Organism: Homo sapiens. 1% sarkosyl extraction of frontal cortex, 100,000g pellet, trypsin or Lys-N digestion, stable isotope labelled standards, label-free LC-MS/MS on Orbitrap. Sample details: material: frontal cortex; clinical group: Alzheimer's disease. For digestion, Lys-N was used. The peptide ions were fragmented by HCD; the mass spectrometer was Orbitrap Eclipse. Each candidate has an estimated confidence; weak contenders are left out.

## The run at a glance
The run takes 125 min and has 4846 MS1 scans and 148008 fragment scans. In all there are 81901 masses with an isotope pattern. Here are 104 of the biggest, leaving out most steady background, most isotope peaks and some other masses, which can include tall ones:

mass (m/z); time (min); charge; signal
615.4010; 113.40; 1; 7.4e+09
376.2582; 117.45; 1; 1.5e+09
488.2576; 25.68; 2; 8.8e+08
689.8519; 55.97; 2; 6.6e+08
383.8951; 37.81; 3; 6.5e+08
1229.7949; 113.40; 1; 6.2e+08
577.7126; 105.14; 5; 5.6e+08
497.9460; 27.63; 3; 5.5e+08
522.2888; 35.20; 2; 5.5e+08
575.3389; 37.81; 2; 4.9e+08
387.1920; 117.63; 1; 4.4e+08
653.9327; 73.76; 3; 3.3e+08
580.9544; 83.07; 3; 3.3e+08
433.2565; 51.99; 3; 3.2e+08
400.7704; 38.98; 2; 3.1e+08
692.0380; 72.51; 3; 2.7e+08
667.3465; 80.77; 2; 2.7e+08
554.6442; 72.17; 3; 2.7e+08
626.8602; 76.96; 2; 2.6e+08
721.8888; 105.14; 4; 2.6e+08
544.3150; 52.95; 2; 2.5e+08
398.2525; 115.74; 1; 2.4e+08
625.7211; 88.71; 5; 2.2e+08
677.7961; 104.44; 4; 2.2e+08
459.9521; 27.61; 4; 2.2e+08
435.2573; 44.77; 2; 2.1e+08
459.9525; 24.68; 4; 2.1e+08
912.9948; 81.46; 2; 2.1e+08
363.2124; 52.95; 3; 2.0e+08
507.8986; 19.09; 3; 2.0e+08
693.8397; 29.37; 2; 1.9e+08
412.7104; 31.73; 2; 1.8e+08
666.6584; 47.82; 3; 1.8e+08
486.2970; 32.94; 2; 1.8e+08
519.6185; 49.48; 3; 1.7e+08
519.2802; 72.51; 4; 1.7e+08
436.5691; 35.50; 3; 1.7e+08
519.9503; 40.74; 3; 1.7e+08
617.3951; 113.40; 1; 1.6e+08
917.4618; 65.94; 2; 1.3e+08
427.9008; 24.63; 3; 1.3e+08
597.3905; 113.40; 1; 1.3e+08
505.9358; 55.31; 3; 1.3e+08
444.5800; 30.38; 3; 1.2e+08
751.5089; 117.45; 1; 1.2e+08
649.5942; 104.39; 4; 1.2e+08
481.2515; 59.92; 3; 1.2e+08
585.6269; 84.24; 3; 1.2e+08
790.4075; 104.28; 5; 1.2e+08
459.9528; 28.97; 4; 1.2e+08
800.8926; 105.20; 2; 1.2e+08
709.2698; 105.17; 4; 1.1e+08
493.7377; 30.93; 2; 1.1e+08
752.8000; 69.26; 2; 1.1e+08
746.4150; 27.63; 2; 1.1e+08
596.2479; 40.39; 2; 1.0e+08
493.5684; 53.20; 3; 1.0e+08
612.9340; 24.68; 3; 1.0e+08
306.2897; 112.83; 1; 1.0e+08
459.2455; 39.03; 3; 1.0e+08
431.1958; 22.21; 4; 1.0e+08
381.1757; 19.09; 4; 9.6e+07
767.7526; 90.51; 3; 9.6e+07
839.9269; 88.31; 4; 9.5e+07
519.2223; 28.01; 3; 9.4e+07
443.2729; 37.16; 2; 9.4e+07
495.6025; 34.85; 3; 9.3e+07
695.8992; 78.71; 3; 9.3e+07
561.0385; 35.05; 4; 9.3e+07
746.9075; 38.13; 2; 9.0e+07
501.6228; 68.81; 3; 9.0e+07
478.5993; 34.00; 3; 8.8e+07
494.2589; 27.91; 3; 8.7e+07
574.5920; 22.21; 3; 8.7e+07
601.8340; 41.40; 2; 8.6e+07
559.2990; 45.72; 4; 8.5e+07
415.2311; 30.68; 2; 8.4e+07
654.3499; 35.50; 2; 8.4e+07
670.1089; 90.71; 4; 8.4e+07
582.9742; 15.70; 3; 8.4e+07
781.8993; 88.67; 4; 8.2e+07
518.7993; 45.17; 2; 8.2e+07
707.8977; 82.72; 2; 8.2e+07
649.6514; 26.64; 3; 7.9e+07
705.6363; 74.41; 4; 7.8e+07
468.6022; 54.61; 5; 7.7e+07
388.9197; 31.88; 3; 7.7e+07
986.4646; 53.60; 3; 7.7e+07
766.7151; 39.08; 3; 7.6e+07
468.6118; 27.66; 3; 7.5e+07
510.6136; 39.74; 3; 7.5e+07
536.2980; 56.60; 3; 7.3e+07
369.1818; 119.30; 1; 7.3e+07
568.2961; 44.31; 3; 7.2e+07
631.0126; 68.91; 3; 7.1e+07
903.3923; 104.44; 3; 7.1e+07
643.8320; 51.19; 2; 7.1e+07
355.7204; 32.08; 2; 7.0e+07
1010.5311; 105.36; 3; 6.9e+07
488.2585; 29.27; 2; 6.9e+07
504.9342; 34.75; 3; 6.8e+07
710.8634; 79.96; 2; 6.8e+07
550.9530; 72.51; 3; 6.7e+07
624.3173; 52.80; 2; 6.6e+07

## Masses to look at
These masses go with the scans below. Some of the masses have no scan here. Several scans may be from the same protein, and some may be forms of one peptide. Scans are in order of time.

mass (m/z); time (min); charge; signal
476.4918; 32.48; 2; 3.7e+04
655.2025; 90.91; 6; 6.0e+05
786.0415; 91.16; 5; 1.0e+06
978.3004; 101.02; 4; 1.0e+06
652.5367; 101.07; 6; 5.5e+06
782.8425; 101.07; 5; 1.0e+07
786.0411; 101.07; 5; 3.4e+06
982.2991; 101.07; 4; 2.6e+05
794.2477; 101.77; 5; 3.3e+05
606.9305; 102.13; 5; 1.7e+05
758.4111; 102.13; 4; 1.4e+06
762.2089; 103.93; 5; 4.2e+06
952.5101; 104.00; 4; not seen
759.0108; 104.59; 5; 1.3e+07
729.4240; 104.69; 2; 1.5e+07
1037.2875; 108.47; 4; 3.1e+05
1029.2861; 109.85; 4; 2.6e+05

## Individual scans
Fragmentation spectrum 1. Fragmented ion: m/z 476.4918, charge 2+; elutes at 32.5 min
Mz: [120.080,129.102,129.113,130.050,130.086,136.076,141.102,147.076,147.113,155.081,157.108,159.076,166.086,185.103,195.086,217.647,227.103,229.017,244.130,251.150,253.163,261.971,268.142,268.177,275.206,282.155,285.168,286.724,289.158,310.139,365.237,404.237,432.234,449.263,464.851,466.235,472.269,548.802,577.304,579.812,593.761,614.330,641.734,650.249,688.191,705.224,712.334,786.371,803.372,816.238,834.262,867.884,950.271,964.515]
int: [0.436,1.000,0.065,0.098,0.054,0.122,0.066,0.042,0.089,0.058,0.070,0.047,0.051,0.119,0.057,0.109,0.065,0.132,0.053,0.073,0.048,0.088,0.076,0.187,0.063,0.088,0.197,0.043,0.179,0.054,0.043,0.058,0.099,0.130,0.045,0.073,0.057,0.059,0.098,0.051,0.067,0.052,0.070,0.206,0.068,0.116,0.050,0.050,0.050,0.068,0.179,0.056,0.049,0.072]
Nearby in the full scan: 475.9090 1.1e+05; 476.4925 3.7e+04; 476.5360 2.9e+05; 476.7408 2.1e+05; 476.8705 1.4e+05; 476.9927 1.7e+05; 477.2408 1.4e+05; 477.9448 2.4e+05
Suggested sequence: no confident match

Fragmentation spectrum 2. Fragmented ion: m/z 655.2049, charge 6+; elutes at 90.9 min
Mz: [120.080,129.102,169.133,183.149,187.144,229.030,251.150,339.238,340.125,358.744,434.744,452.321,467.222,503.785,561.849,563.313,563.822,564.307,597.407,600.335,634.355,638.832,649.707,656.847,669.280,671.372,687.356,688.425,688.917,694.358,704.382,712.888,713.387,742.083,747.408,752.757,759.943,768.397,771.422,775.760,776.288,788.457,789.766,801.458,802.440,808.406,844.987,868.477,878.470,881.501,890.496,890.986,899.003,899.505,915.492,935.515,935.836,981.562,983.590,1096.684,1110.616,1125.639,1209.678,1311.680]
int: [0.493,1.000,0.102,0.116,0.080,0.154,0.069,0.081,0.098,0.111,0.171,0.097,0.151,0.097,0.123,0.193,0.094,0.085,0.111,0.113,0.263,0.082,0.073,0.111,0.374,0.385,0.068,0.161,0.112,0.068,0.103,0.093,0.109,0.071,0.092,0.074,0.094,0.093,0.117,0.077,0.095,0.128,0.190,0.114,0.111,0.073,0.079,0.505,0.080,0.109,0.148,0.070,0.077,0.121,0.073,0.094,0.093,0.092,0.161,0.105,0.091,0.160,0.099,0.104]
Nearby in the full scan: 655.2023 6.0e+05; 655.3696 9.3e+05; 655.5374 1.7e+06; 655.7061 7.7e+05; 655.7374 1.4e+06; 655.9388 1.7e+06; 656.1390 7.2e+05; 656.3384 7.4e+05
Suggested sequence: KVLDSGAPIKIPVGPETLGRIM(ox)NVIGEPIDERGPIKT [90%]
Protein: ATP synthase F(1) complex subunit beta, mitochondrial (ATP5F1B, P06576)
Peak annotations: y8 = 915.492 | y10 = 1125.639 | y10++ = 563.313 | y12 = 1311.680 | y13++ = 712.888 | y19+++ = 704.382 | y20+++ = 742.083 | y21+++ = 775.760 | y26+++ = 935.515 | b6 = 600.335 | b7 = 671.372 | b9 = 881.501 | b11++ = 561.849 | b14++ = 688.425 | b16++ = 801.458 | int(PIK) = 339.238 | int(PIKI) = 452.321 | y13++ 13C = 713.387
Looks chimeric with: KFLGPVIVEIPHFAALRG (3+, m/z 655.39): y8 = 868.477 | y9 = 981.562 | b9 = 983.590 | b10 = 1096.684 | y11 = 1209.678

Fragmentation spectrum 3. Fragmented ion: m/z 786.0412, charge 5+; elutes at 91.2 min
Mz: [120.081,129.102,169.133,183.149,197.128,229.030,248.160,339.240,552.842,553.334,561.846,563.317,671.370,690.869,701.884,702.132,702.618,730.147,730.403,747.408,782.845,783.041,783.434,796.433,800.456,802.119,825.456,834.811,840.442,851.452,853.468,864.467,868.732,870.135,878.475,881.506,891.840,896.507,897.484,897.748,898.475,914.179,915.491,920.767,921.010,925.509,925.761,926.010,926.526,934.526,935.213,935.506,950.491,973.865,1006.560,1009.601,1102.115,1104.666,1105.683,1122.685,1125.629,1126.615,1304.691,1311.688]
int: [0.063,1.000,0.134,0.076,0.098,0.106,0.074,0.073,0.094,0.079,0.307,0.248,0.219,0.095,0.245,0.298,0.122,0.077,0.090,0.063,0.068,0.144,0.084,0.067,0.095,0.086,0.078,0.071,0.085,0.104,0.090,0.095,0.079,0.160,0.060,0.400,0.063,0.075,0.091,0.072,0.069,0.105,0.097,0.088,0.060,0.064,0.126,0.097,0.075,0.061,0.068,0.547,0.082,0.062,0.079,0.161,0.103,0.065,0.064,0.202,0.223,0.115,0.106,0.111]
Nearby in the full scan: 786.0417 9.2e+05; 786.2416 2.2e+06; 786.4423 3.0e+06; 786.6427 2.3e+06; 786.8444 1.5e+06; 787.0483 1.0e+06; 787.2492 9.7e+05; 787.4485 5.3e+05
Same neutral mass as scan 2, at another charge and at about the same time. Shared peaks include that scan's b7, b9, b11++, y8, y10, y10++, y12 and y26+++.
Suggested sequence: KVLDSGAPIKIPVGPETLGRIM(ox)NVIGEPIDERGPIKT [90%]
Protein: ATP synthase F(1) complex subunit beta, mitochondrial (ATP5F1B, P06576)
Peak annotations: y2 = 248.160 | y7 = 800.456 | y8 = 915.491 | y10 = 1125.629 | y10++ = 563.317 | y12 = 1311.688 | y24++ = 1304.691 | y24+++ = 870.135 | y26+++ = 935.506 | b7 = 671.370 | b9 = 881.506 | b10 = 1009.601 | b11 = 1122.685 | b11++ = 561.846 | b24+++ = 834.811 | b27+++ = 934.526 | y7-NH3 = 783.434 | y8-H2O = 897.484 | y8-NH3 = 898.475 | b11-H2O = 1104.666 | b11-H2O++ = 552.842 | b11-NH3++ = 553.334 | int(PV-CO) = 169.133 | int(PV) = 197.128 | int(PIK) = 339.240

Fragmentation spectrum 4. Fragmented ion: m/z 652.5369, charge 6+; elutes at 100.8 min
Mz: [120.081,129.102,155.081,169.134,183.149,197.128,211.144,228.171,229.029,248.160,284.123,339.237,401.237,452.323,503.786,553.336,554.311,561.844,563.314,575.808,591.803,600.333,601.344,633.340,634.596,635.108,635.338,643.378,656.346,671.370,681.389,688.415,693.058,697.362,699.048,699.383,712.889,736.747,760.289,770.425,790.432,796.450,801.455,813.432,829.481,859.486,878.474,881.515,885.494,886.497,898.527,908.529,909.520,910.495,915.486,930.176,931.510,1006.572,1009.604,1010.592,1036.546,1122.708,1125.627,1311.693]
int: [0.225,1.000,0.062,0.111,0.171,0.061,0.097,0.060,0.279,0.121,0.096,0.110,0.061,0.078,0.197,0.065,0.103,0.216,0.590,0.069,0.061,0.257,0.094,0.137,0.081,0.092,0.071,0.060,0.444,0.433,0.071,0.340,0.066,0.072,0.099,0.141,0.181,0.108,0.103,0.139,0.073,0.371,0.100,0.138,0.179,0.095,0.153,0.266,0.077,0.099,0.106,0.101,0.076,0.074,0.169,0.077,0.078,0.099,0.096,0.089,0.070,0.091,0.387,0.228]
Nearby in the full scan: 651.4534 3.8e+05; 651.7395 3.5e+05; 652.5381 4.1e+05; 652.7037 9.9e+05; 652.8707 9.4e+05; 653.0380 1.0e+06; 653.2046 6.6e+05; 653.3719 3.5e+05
Relative to scan 3, this peptide measures about 15.99 Da lighter. The peaks in common include scan 3's b9, b10, b11++, y2, y8, y10, y10++ and y12. Moved by the same mass, divided by the ion's charge: that scan's b24+++ to 829.481, y26+++ to 930.176.
Suggested sequence: KVLDSGAPIKIPVGPETLGRIMNVIGEPIDERGPIKT [90%]
Protein: ATP synthase F(1) complex subunit beta, mitochondrial (ATP5F1B, P06576)
Peak annotations: y2 = 248.160 | y8 = 915.486 | y10 = 1125.627 | y10++ = 563.314 | y12 = 1311.693 | y12++ = 656.346 | y13++ = 712.889 | y19+++ = 699.048 | y20+++ = 736.747 | y21+++ = 770.425 | y22+++ = 813.432 | y26+++ = 930.176 | b2 = 228.171 | b6 = 600.333 | b7 = 671.370 | b9 = 881.515 | b10 = 1009.604 | b11++ = 561.844 | b14++ = 688.415 | b16++ = 801.455 | b18++ = 908.529 | b23+++ = 796.450 | b24+++ = 829.481 | y10-H2O++ = 554.311 | b2-NH3 = 211.144 | b11-NH3++ = 553.336 | b20-NH3++ = 1006.572 | a7 = 643.378 | int(GP) = 155.081 | int(PV-CO) = 169.134 | int(PV) = 197.128 | int(GPE) = 284.123 | int(PIK) = 339.237 | int(PIKI) = 452.323 | y19+++ 13C = 699.383

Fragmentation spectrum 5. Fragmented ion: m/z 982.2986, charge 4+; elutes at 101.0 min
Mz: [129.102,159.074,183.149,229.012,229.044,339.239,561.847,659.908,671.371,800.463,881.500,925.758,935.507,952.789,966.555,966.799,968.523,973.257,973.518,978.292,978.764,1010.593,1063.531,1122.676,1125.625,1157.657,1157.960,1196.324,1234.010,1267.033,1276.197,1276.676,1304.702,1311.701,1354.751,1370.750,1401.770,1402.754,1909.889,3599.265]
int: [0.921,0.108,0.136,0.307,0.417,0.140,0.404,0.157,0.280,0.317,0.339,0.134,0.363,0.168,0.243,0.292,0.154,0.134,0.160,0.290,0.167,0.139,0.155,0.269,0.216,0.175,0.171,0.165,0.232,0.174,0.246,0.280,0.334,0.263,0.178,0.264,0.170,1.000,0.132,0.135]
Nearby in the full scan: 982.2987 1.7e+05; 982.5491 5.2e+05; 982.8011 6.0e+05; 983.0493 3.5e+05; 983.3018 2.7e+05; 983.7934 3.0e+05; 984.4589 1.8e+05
The same neutral mass as scan 3, at another charge, but 10 min later. Recurring here: that scan's b9, b11, b11++, y7, y10, y12, y24++ and y26+++.
Suggested sequence: KVLDSGAPIKIPVGPETLGRIM(ox)NVIGEPIDERGPIKT [90%]
Protein: ATP synthase F(1) complex subunit beta, mitochondrial (ATP5F1B, P06576)
Peak annotations: y7 = 800.463 | y10 = 1125.625 | y12 = 1311.701 | y23++ = 1276.197 | y24++ = 1304.702 | y26++ = 1402.754 | y26+++ = 935.507 | y33+++ = 1157.657 | b7 = 671.371 | b9 = 881.500 | b11 = 1122.676 | b11++ = 561.847 | b13++ = 659.908 | y26-CH4SO++ = 1370.750 | int(PIK) = 339.239

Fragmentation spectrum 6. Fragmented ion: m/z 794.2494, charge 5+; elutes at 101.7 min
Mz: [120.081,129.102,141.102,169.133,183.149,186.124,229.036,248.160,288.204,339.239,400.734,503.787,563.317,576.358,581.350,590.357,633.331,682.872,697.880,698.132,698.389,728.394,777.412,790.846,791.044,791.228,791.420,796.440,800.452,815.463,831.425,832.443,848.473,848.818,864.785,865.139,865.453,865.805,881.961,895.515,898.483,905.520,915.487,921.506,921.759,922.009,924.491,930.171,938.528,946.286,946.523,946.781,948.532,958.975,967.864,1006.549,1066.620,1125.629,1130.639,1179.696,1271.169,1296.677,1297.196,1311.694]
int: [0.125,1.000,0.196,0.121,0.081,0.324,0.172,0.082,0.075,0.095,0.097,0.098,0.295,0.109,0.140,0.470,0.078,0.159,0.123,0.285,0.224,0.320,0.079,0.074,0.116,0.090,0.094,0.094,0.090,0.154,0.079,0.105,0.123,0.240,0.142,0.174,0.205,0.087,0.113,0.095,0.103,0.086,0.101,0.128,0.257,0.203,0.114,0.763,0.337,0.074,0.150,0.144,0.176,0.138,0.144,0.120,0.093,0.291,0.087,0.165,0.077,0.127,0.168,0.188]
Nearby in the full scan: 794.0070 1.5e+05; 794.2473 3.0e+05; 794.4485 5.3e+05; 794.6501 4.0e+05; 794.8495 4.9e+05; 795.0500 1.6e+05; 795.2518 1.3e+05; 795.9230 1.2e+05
Suggested sequence: KVLD(cam)SGAPIKIPVGPETLGRIMNVIGEPIDERGPIKT [10%]; K(cam)VLDSGAPIKIPVGPETLGRIMNVIGEPIDERGPIKT [10%]; (cam)-KVLDSGAPIKIPVGPETLGRIMNVIGEPIDERGPIKT [10%]
The fragments leave the site open.
Protein: ATP synthase F(1) complex subunit beta, mitochondrial (ATP5F1B, P06576), if the peptide is right
Peak annotations (best match): y2 = 248.160 | y7 = 800.452 | y7++ = 400.734 | y8 = 915.487 | y10 = 1125.629 | y10++ = 563.317 | y12 = 1311.694 | y24++ = 1296.677 | y24+++ = 864.785 | y26+++ = 930.171 | y27+++ = 967.864 | b7 = 728.394 | b9 = 938.528 | b10 = 1066.620 | b11 = 1179.696 | b11++ = 590.357 | b23+++ = 815.463 | b24+++ = 848.473 | b9-NH3 = 921.506 | b11-H2O++ = 581.350 | prec-NH3^5 = 790.846 | int(PIK) = 339.239 | prec-NH3^5 13C = 791.044

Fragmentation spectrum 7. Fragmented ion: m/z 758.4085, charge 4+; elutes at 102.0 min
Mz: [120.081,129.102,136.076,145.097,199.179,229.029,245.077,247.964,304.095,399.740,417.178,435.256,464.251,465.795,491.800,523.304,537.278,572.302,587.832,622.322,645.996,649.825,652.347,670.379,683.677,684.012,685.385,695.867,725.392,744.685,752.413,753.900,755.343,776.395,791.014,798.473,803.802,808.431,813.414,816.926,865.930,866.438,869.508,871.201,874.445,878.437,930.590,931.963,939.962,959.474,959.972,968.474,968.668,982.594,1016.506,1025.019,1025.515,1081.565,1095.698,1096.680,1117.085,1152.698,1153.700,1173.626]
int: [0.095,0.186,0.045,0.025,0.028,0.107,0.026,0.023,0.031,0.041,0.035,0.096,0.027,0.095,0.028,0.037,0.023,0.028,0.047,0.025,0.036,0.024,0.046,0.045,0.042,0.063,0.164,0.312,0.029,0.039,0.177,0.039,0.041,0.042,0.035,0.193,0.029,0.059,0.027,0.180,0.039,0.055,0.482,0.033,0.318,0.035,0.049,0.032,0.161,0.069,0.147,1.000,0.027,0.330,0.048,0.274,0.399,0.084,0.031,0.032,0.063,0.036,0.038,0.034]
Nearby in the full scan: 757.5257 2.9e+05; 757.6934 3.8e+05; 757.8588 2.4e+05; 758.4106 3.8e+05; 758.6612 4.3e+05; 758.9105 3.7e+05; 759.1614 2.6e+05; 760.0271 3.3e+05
Suggested sequence: KSLQDIIAILGMDELSEEDKLTVSRAR [99%]
Protein: ATP synthase F(1) complex subunit beta, mitochondrial (ATP5F1B, P06576)
Peak annotations: y8 = 930.590 | y8++ = 465.795 | y9++ = 523.304 | y10++ = 587.832 | y11++ = 652.347 | y12++ = 695.867 | y12+++ = 464.251 | y13++ = 752.413 | y14++ = 816.926 | y15++ = 874.445 | y16++ = 939.962 | y17++ = 968.474 | y17+++ = 645.996 | y18++ = 1025.019 | y18+++ = 683.677 | y19++ = 1081.565 | y20++ = 1117.085 | y21++ = 1173.626 | b5 = 572.302 | b6 = 685.385 | b7 = 798.473 | b7++ = 399.740 | b8 = 869.508 | b8++ = 435.256 | b9 = 982.594 | b9++ = 491.800 | b10 = 1095.698 | b11 = 1152.698 | y14-NH3++ = 808.431 | y15-NH3++ = 865.930 | y17-H2O++ = 959.474 | y17-NH3++ = 959.972 | y18-NH3++ = 1016.506 | prec-H2O++++ = 753.900 | int(DE) = 245.077 | int(GMD) = 304.095 | int(LGMD) = 417.178 | y18+++ 13C = 684.012 | y15-NH3++ 13C = 866.438 | y18++ 13C = 1025.515 | b11 13C = 1153.700

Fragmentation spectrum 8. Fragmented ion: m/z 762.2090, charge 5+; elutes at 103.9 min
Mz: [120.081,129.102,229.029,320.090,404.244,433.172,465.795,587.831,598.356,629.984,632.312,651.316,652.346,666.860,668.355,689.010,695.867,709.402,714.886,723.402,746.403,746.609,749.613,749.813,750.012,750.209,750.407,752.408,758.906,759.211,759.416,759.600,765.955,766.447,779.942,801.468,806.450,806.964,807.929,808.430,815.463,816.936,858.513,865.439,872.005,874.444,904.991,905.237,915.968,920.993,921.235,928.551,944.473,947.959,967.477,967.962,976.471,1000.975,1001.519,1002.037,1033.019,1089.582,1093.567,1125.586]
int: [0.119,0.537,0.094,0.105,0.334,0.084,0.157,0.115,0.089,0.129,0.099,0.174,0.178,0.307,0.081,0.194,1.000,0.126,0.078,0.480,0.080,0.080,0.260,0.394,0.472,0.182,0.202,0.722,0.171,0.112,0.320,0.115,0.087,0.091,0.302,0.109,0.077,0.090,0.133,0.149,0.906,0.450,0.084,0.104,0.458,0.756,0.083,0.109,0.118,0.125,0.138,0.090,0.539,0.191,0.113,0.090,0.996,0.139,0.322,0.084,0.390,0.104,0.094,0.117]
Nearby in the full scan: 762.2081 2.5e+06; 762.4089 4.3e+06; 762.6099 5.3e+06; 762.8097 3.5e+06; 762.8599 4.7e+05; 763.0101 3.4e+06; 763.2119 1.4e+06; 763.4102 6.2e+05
Against scan 7, the neutral mass is about 776.40 Da heavier. Shared peaks include scan 7's y8++, y10++, y11++, y12++, y13++, y14++ and y15++.
Suggested sequence: KILQDYKSLQDIIAILGM(ox)DELSEEDKLTVSRAR [90%]
Protein: ATP synthase F(1) complex subunit beta, mitochondrial (ATP5F1B, P06576)
Peak annotations: y8++ = 465.795 | y10++ = 587.831 | y11++ = 652.346 | y12++ = 695.867 | y13++ = 752.408 | y14++ = 816.936 | y15++ = 874.444 | y16++ = 947.959 | y16+++ = 632.312 | y17++ = 976.471 | y17+++ = 651.316 | y18++ = 1033.019 | y18+++ = 689.010 | b5 = 598.356 | b11++ = 666.860 | b12++ = 723.402 | b13++ = 779.942 | b14++ = 815.463 | b15++ = 872.005 | b16++ = 928.551 | y14-H2O++ = 807.929 | y15-H2O++ = 865.439 | y17-CH4SO++ = 944.473 | y17-H2O++ = 967.477 | y17-NH3++ = 967.962 | b12-NH3++ = 714.886 | int(GM(ox)D) = 320.090 | int(LGM(ox)D) = 433.172 | y14-H2O++ 13C = 808.430

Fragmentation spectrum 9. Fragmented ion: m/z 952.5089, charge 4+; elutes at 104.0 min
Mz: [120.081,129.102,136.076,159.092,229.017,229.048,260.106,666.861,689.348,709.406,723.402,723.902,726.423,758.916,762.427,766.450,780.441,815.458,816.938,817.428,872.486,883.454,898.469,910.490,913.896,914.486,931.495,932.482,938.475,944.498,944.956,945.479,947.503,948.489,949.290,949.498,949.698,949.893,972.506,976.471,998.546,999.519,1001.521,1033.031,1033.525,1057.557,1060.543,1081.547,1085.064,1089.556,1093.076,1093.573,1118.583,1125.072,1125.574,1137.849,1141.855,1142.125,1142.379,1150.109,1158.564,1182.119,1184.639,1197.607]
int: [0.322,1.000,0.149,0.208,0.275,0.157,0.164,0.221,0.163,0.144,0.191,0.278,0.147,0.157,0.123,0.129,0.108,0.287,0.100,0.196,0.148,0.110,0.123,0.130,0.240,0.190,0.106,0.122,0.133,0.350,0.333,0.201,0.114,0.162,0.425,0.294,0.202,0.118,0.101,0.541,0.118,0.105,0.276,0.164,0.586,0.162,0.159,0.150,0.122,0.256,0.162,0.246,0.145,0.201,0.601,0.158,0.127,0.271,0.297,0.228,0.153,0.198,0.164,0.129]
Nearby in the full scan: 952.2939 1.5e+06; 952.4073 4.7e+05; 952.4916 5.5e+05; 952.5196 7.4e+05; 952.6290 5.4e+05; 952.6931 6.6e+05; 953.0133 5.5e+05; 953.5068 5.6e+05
Same neutral mass as scan 8, at another charge and at about the same time. Recurring here: scan 8's b11++, b12++, b14++, y14++ and y17++.
Suggested sequence: KILQDYKSLQDIIAILGM(ox)DELSEEDKLTVSRAR [90%]
Protein: ATP synthase F(1) complex subunit beta, mitochondrial (ATP5F1B, P06576)
Peak annotations: y14++ = 816.938 | y17++ = 976.471 | y19++ = 1089.556 | y20++ = 1125.072 | y25+++ = 944.498 | b11++ = 666.861 | b12++ = 723.402 | b14++ = 815.458 | y19-CH4SO++ = 1057.557 | y20-CH4SO++ = 1093.076 | b7-NH3 = 872.486 | Imm-Y = 136.076 | b12++ 13C = 723.902 | y20-CH4SO++ 13C = 1093.573

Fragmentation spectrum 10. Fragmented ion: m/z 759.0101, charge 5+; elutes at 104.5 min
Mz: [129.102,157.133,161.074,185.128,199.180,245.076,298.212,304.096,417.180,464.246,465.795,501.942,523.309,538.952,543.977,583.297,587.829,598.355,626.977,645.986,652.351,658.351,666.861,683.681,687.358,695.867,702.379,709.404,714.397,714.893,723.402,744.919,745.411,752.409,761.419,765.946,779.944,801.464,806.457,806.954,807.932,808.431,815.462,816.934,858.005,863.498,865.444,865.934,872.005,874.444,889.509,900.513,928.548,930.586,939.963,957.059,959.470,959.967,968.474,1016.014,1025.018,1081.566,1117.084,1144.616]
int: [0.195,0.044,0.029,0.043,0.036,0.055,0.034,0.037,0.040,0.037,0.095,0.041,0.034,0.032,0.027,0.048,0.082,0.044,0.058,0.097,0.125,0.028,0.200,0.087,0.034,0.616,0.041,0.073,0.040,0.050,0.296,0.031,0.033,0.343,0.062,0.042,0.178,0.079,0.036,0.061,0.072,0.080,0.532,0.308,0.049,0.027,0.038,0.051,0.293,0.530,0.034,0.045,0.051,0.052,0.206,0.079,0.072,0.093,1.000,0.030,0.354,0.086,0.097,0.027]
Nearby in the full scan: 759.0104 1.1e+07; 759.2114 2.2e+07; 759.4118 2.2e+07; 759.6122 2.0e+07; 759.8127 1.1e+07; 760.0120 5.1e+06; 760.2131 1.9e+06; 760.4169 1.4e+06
Compared with scan 9, this peptide measures about 15.99 Da lighter. The peaks in common include that scan's b11++, b12++, b14++ and y14++. Shifted by that mass, divided by the ion's charge: scan 9's y17++ to 968.474, y19++ to 1081.566, y20++ to 1117.084.
Suggested sequence: KILQDYKSLQDIIAILGMDELSEEDKLTVSRAR [99%]
Protein: ATP synthase F(1) complex subunit beta, mitochondrial (ATP5F1B, P06576)
Peak annotations: y8 = 930.586 | y8++ = 465.795 | y9++ = 523.309 | y10++ = 587.829 | y11++ = 652.351 | y12++ = 695.867 | y12+++ = 464.246 | y13++ = 752.409 | y13+++ = 501.942 | y14++ = 816.934 | y15++ = 874.444 | y15+++ = 583.297 | y16++ = 939.963 | y16+++ = 626.977 | y17++ = 968.474 | y17+++ = 645.986 | y18++ = 1025.018 | y18+++ = 683.681 | y19++ = 1081.566 | y20++ = 1117.084 | b5 = 598.355 | b6 = 761.419 | b7 = 889.509 | b11++ = 666.861 | b12++ = 723.402 | b13++ = 779.944 | b14++ = 815.462 | b14+++ = 543.977 | b15++ = 872.005 | b16++ = 928.548 | b17++ = 957.059 | b20++ = 1144.616 | y12-NH3++ = 687.358 | y14-H2O++ = 807.932 | y15-H2O++ = 865.444 | y15-NH3++ = 865.934 | y17-H2O++ = 959.470 | y17-NH3++ = 959.967 | y18-H2O++ = 1016.014 | b11-NH3++ = 658.351 | b12-H2O++ = 714.397 | b12-NH3++ = 714.893 | b14-H2O++ = 806.457 | b14-NH3++ = 806.954 | b15-NH3++ = 863.498 | int(IA-CO) = 157.133 | int(IA) = 185.128 | int(DE) = 245.076 | int(IIA) = 298.212 | int(GMD) = 304.096 | int(LGMD) = 417.180 | y14-H2O++ 13C = 808.431

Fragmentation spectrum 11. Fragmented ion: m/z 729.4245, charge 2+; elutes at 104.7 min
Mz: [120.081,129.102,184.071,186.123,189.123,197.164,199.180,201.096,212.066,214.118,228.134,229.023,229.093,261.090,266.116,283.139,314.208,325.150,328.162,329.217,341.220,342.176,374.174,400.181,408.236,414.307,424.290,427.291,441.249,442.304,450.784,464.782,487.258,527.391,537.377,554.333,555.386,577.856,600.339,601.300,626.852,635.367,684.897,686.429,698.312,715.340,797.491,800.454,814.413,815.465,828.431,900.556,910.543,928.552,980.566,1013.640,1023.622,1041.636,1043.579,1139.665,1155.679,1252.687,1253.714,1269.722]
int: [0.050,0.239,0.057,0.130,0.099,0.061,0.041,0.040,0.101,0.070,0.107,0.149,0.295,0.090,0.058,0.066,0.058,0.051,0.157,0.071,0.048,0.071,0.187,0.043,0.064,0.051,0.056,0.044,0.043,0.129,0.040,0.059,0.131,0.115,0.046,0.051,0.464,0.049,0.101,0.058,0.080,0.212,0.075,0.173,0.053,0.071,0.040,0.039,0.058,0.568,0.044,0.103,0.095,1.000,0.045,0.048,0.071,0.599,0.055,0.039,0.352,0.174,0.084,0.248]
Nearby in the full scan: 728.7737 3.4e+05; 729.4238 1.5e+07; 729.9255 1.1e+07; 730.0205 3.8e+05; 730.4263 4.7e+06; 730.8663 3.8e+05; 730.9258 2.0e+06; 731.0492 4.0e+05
Suggested sequence: KTVLIMELINNVA [99%]
Protein: ATP synthase F(1) complex subunit beta, mitochondrial (ATP5F1B, P06576)
Peak annotations: y2 = 189.123 | b3 = 329.217 | b4 = 442.304 | b5 = 555.386 | b6 = 686.429 | b7 = 815.465 | b7++ = 408.236 | b8 = 928.552 | b8++ = 464.782 | b9 = 1041.636 | b10 = 1155.679 | b11 = 1269.722 | b11++ = 635.367 | b12++ = 684.897 | y4-NH3 = 400.181 | b4-H2O = 424.290 | b5-H2O = 537.377 | b8-H2O = 910.543 | b9-H2O = 1023.622 | b11-NH3 = 1252.687 | b11-NH3++ = 626.852 | a4 = 414.307 | a5 = 527.391 | a8 = 900.556 | a9 = 1013.640 | int(NV-CO) = 186.123 | int(NN-CO) = 201.096 | int(NV) = 214.118 | int(IN) = 228.134 | int(NN) = 229.093 | int(ME) = 261.090 | int(TVL) = 314.208 | int(NNV) = 328.162 | int(LIN) = 341.220 | int(INN) = 342.176 | int(IME) = 374.174 | int(TVLI) = 427.291 | int(LIME) = 487.258

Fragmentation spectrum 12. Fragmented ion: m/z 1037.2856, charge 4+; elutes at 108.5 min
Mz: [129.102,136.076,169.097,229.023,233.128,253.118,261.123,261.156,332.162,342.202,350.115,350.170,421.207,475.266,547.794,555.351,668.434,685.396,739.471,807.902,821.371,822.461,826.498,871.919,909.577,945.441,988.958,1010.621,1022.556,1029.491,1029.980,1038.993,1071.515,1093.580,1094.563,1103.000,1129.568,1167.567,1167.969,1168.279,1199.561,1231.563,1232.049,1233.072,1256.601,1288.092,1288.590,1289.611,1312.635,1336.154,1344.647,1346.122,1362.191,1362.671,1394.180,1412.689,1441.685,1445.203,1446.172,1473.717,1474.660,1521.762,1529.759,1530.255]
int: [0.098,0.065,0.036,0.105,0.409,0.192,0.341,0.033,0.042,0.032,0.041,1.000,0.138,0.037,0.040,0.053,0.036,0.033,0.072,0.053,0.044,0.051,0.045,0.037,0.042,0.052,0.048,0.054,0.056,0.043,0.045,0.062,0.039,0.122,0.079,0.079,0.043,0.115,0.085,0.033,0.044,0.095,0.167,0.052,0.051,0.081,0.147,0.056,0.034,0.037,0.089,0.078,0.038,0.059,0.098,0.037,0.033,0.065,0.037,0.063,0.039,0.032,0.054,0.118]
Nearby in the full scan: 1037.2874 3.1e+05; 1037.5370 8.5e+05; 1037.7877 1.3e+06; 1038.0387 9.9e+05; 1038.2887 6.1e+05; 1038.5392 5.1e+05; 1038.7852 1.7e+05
Suggested sequence: KQFAPIHAEAPEFM(ox)EM(ox)SVEQEILVTGIKVVDLLAPYA [90%]
Protein: ATP synthase F(1) complex subunit beta, mitochondrial (ATP5F1B, P06576)
Peak annotations: y2 = 253.118 | y3 = 350.170 | y4 = 421.207 | b4 = 475.266 | b6 = 685.396 | b7 = 822.461 | b9 = 1022.556 | b10 = 1093.580 | b15++ = 871.919 | b16++ = 945.441 | b17++ = 988.958 | b19++ = 1103.000 | b21++ = 1231.563 | b21+++ = 821.371 | b22++ = 1288.092 | b23++ = 1344.647 | b24++ = 1394.180 | b27++ = 1529.759 | y3-H2O = 332.162 | b18-H2O++ = 1029.491 | b18-NH3++ = 1029.980 | int(AP) = 169.097 | int(PY-CO) = 233.128 | int(PY) = 261.123 | int(DLL) = 342.202 | Imm-Y = 136.076 | b22++ 13C = 1288.590 | b27++ 13C = 1530.255

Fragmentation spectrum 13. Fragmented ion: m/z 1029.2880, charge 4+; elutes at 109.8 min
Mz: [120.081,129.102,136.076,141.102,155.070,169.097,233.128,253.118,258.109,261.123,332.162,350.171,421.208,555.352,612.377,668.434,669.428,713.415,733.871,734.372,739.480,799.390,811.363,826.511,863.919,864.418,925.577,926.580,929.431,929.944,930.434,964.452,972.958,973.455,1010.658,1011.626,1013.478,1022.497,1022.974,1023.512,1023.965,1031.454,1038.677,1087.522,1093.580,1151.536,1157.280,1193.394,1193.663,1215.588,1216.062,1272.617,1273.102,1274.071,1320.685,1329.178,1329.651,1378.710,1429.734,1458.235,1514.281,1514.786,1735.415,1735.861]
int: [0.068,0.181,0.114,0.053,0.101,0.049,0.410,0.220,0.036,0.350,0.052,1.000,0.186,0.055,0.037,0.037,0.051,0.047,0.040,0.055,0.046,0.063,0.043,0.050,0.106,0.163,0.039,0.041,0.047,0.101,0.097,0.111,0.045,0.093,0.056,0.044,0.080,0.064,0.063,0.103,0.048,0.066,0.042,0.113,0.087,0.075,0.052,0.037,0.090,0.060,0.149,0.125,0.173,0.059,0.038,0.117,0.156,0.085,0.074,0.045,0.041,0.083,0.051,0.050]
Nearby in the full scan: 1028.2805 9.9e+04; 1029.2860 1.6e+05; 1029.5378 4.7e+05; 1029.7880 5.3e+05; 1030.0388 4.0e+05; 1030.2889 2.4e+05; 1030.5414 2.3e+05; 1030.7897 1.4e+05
Relative to scan 12, this peptide measures about 31.99 Da lighter. Recurring here: that scan's b10, y2, y3 and y4. Moved by the same mass, divided by the ion's charge: that scan's b16++ to 929.431, b17++ to 972.958.
Suggested sequence: KQFAPIHAEAPEFMEMSVEQEILVTGIKVVDLLAPYA [90%]
Protein: ATP synthase F(1) complex subunit beta, mitochondrial (ATP5F1B, P06576)
Peak annotations: y2 = 253.118 | y3 = 350.171 | y4 = 421.208 | b10 = 1093.580 | b13++ = 733.871 | b14++ = 799.390 | b15++ = 863.919 | b16++ = 929.431 | b17++ = 972.958 | b18++ = 1022.497 | y3-H2O = 332.162 | b2-H2O++ = 120.081 | b17-NH3++ = 964.452 | b18-H2O++ = 1013.478 | Imm-Y = 136.076 | b13++ 13C = 734.372 | b15++ 13C = 864.418 | b17++ 13C = 973.455

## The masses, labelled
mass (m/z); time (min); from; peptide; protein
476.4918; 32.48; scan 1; not assigned; -
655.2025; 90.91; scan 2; KVLDSGAPIKIPVGPETLGRIM(ox)NVIGEPIDERGPIKT; ATP5F1B
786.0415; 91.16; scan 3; KVLDSGAPIKIPVGPETLGRIM(ox)NVIGEPIDERGPIKT; ATP5F1B
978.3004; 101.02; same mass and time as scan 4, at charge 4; KVLDSGAPIKIPVGPETLGRIMNVIGEPIDERGPIKT; ATP5F1B
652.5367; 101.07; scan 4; KVLDSGAPIKIPVGPETLGRIMNVIGEPIDERGPIKT; ATP5F1B
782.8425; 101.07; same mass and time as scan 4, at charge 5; KVLDSGAPIKIPVGPETLGRIMNVIGEPIDERGPIKT; ATP5F1B
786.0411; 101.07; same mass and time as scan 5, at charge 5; KVLDSGAPIKIPVGPETLGRIM(ox)NVIGEPIDERGPIKT; ATP5F1B
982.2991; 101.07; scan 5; KVLDSGAPIKIPVGPETLGRIM(ox)NVIGEPIDERGPIKT; ATP5F1B
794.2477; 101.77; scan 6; KVLD(cam)SGAPIKIPVGPETLGRIMNVIGEPIDERGPIKT (only a guess); ATP5F1B, if the peptide is right
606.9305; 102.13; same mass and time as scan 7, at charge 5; KSLQDIIAILGMDELSEEDKLTVSRAR; ATP5F1B
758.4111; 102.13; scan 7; KSLQDIIAILGMDELSEEDKLTVSRAR; ATP5F1B
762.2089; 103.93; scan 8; KILQDYKSLQDIIAILGM(ox)DELSEEDKLTVSRAR; ATP5F1B
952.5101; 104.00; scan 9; KILQDYKSLQDIIAILGM(ox)DELSEEDKLTVSRAR; ATP5F1B
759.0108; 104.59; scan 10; KILQDYKSLQDIIAILGMDELSEEDKLTVSRAR; ATP5F1B
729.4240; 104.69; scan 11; KTVLIMELINNVA; ATP5F1B
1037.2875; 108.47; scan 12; KQFAPIHAEAPEFM(ox)EM(ox)SVEQEILVTGIKVVDLLAPYA; ATP5F1B
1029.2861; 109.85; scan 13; KQFAPIHAEAPEFMEMSVEQEILVTGIKVVDLLAPYA; ATP5F1B

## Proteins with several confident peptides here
- Scans 2, 3, 4, 5, 7, 8, 9, 10, 11, 12 and 13: 5 peptides of ATP synthase F(1) complex subunit beta, mitochondrial (ATP5F1B, P06576). These scans cover residues 124-197, 212-224 and 426-458 of its 529 residues. Scan 6 may belong here too.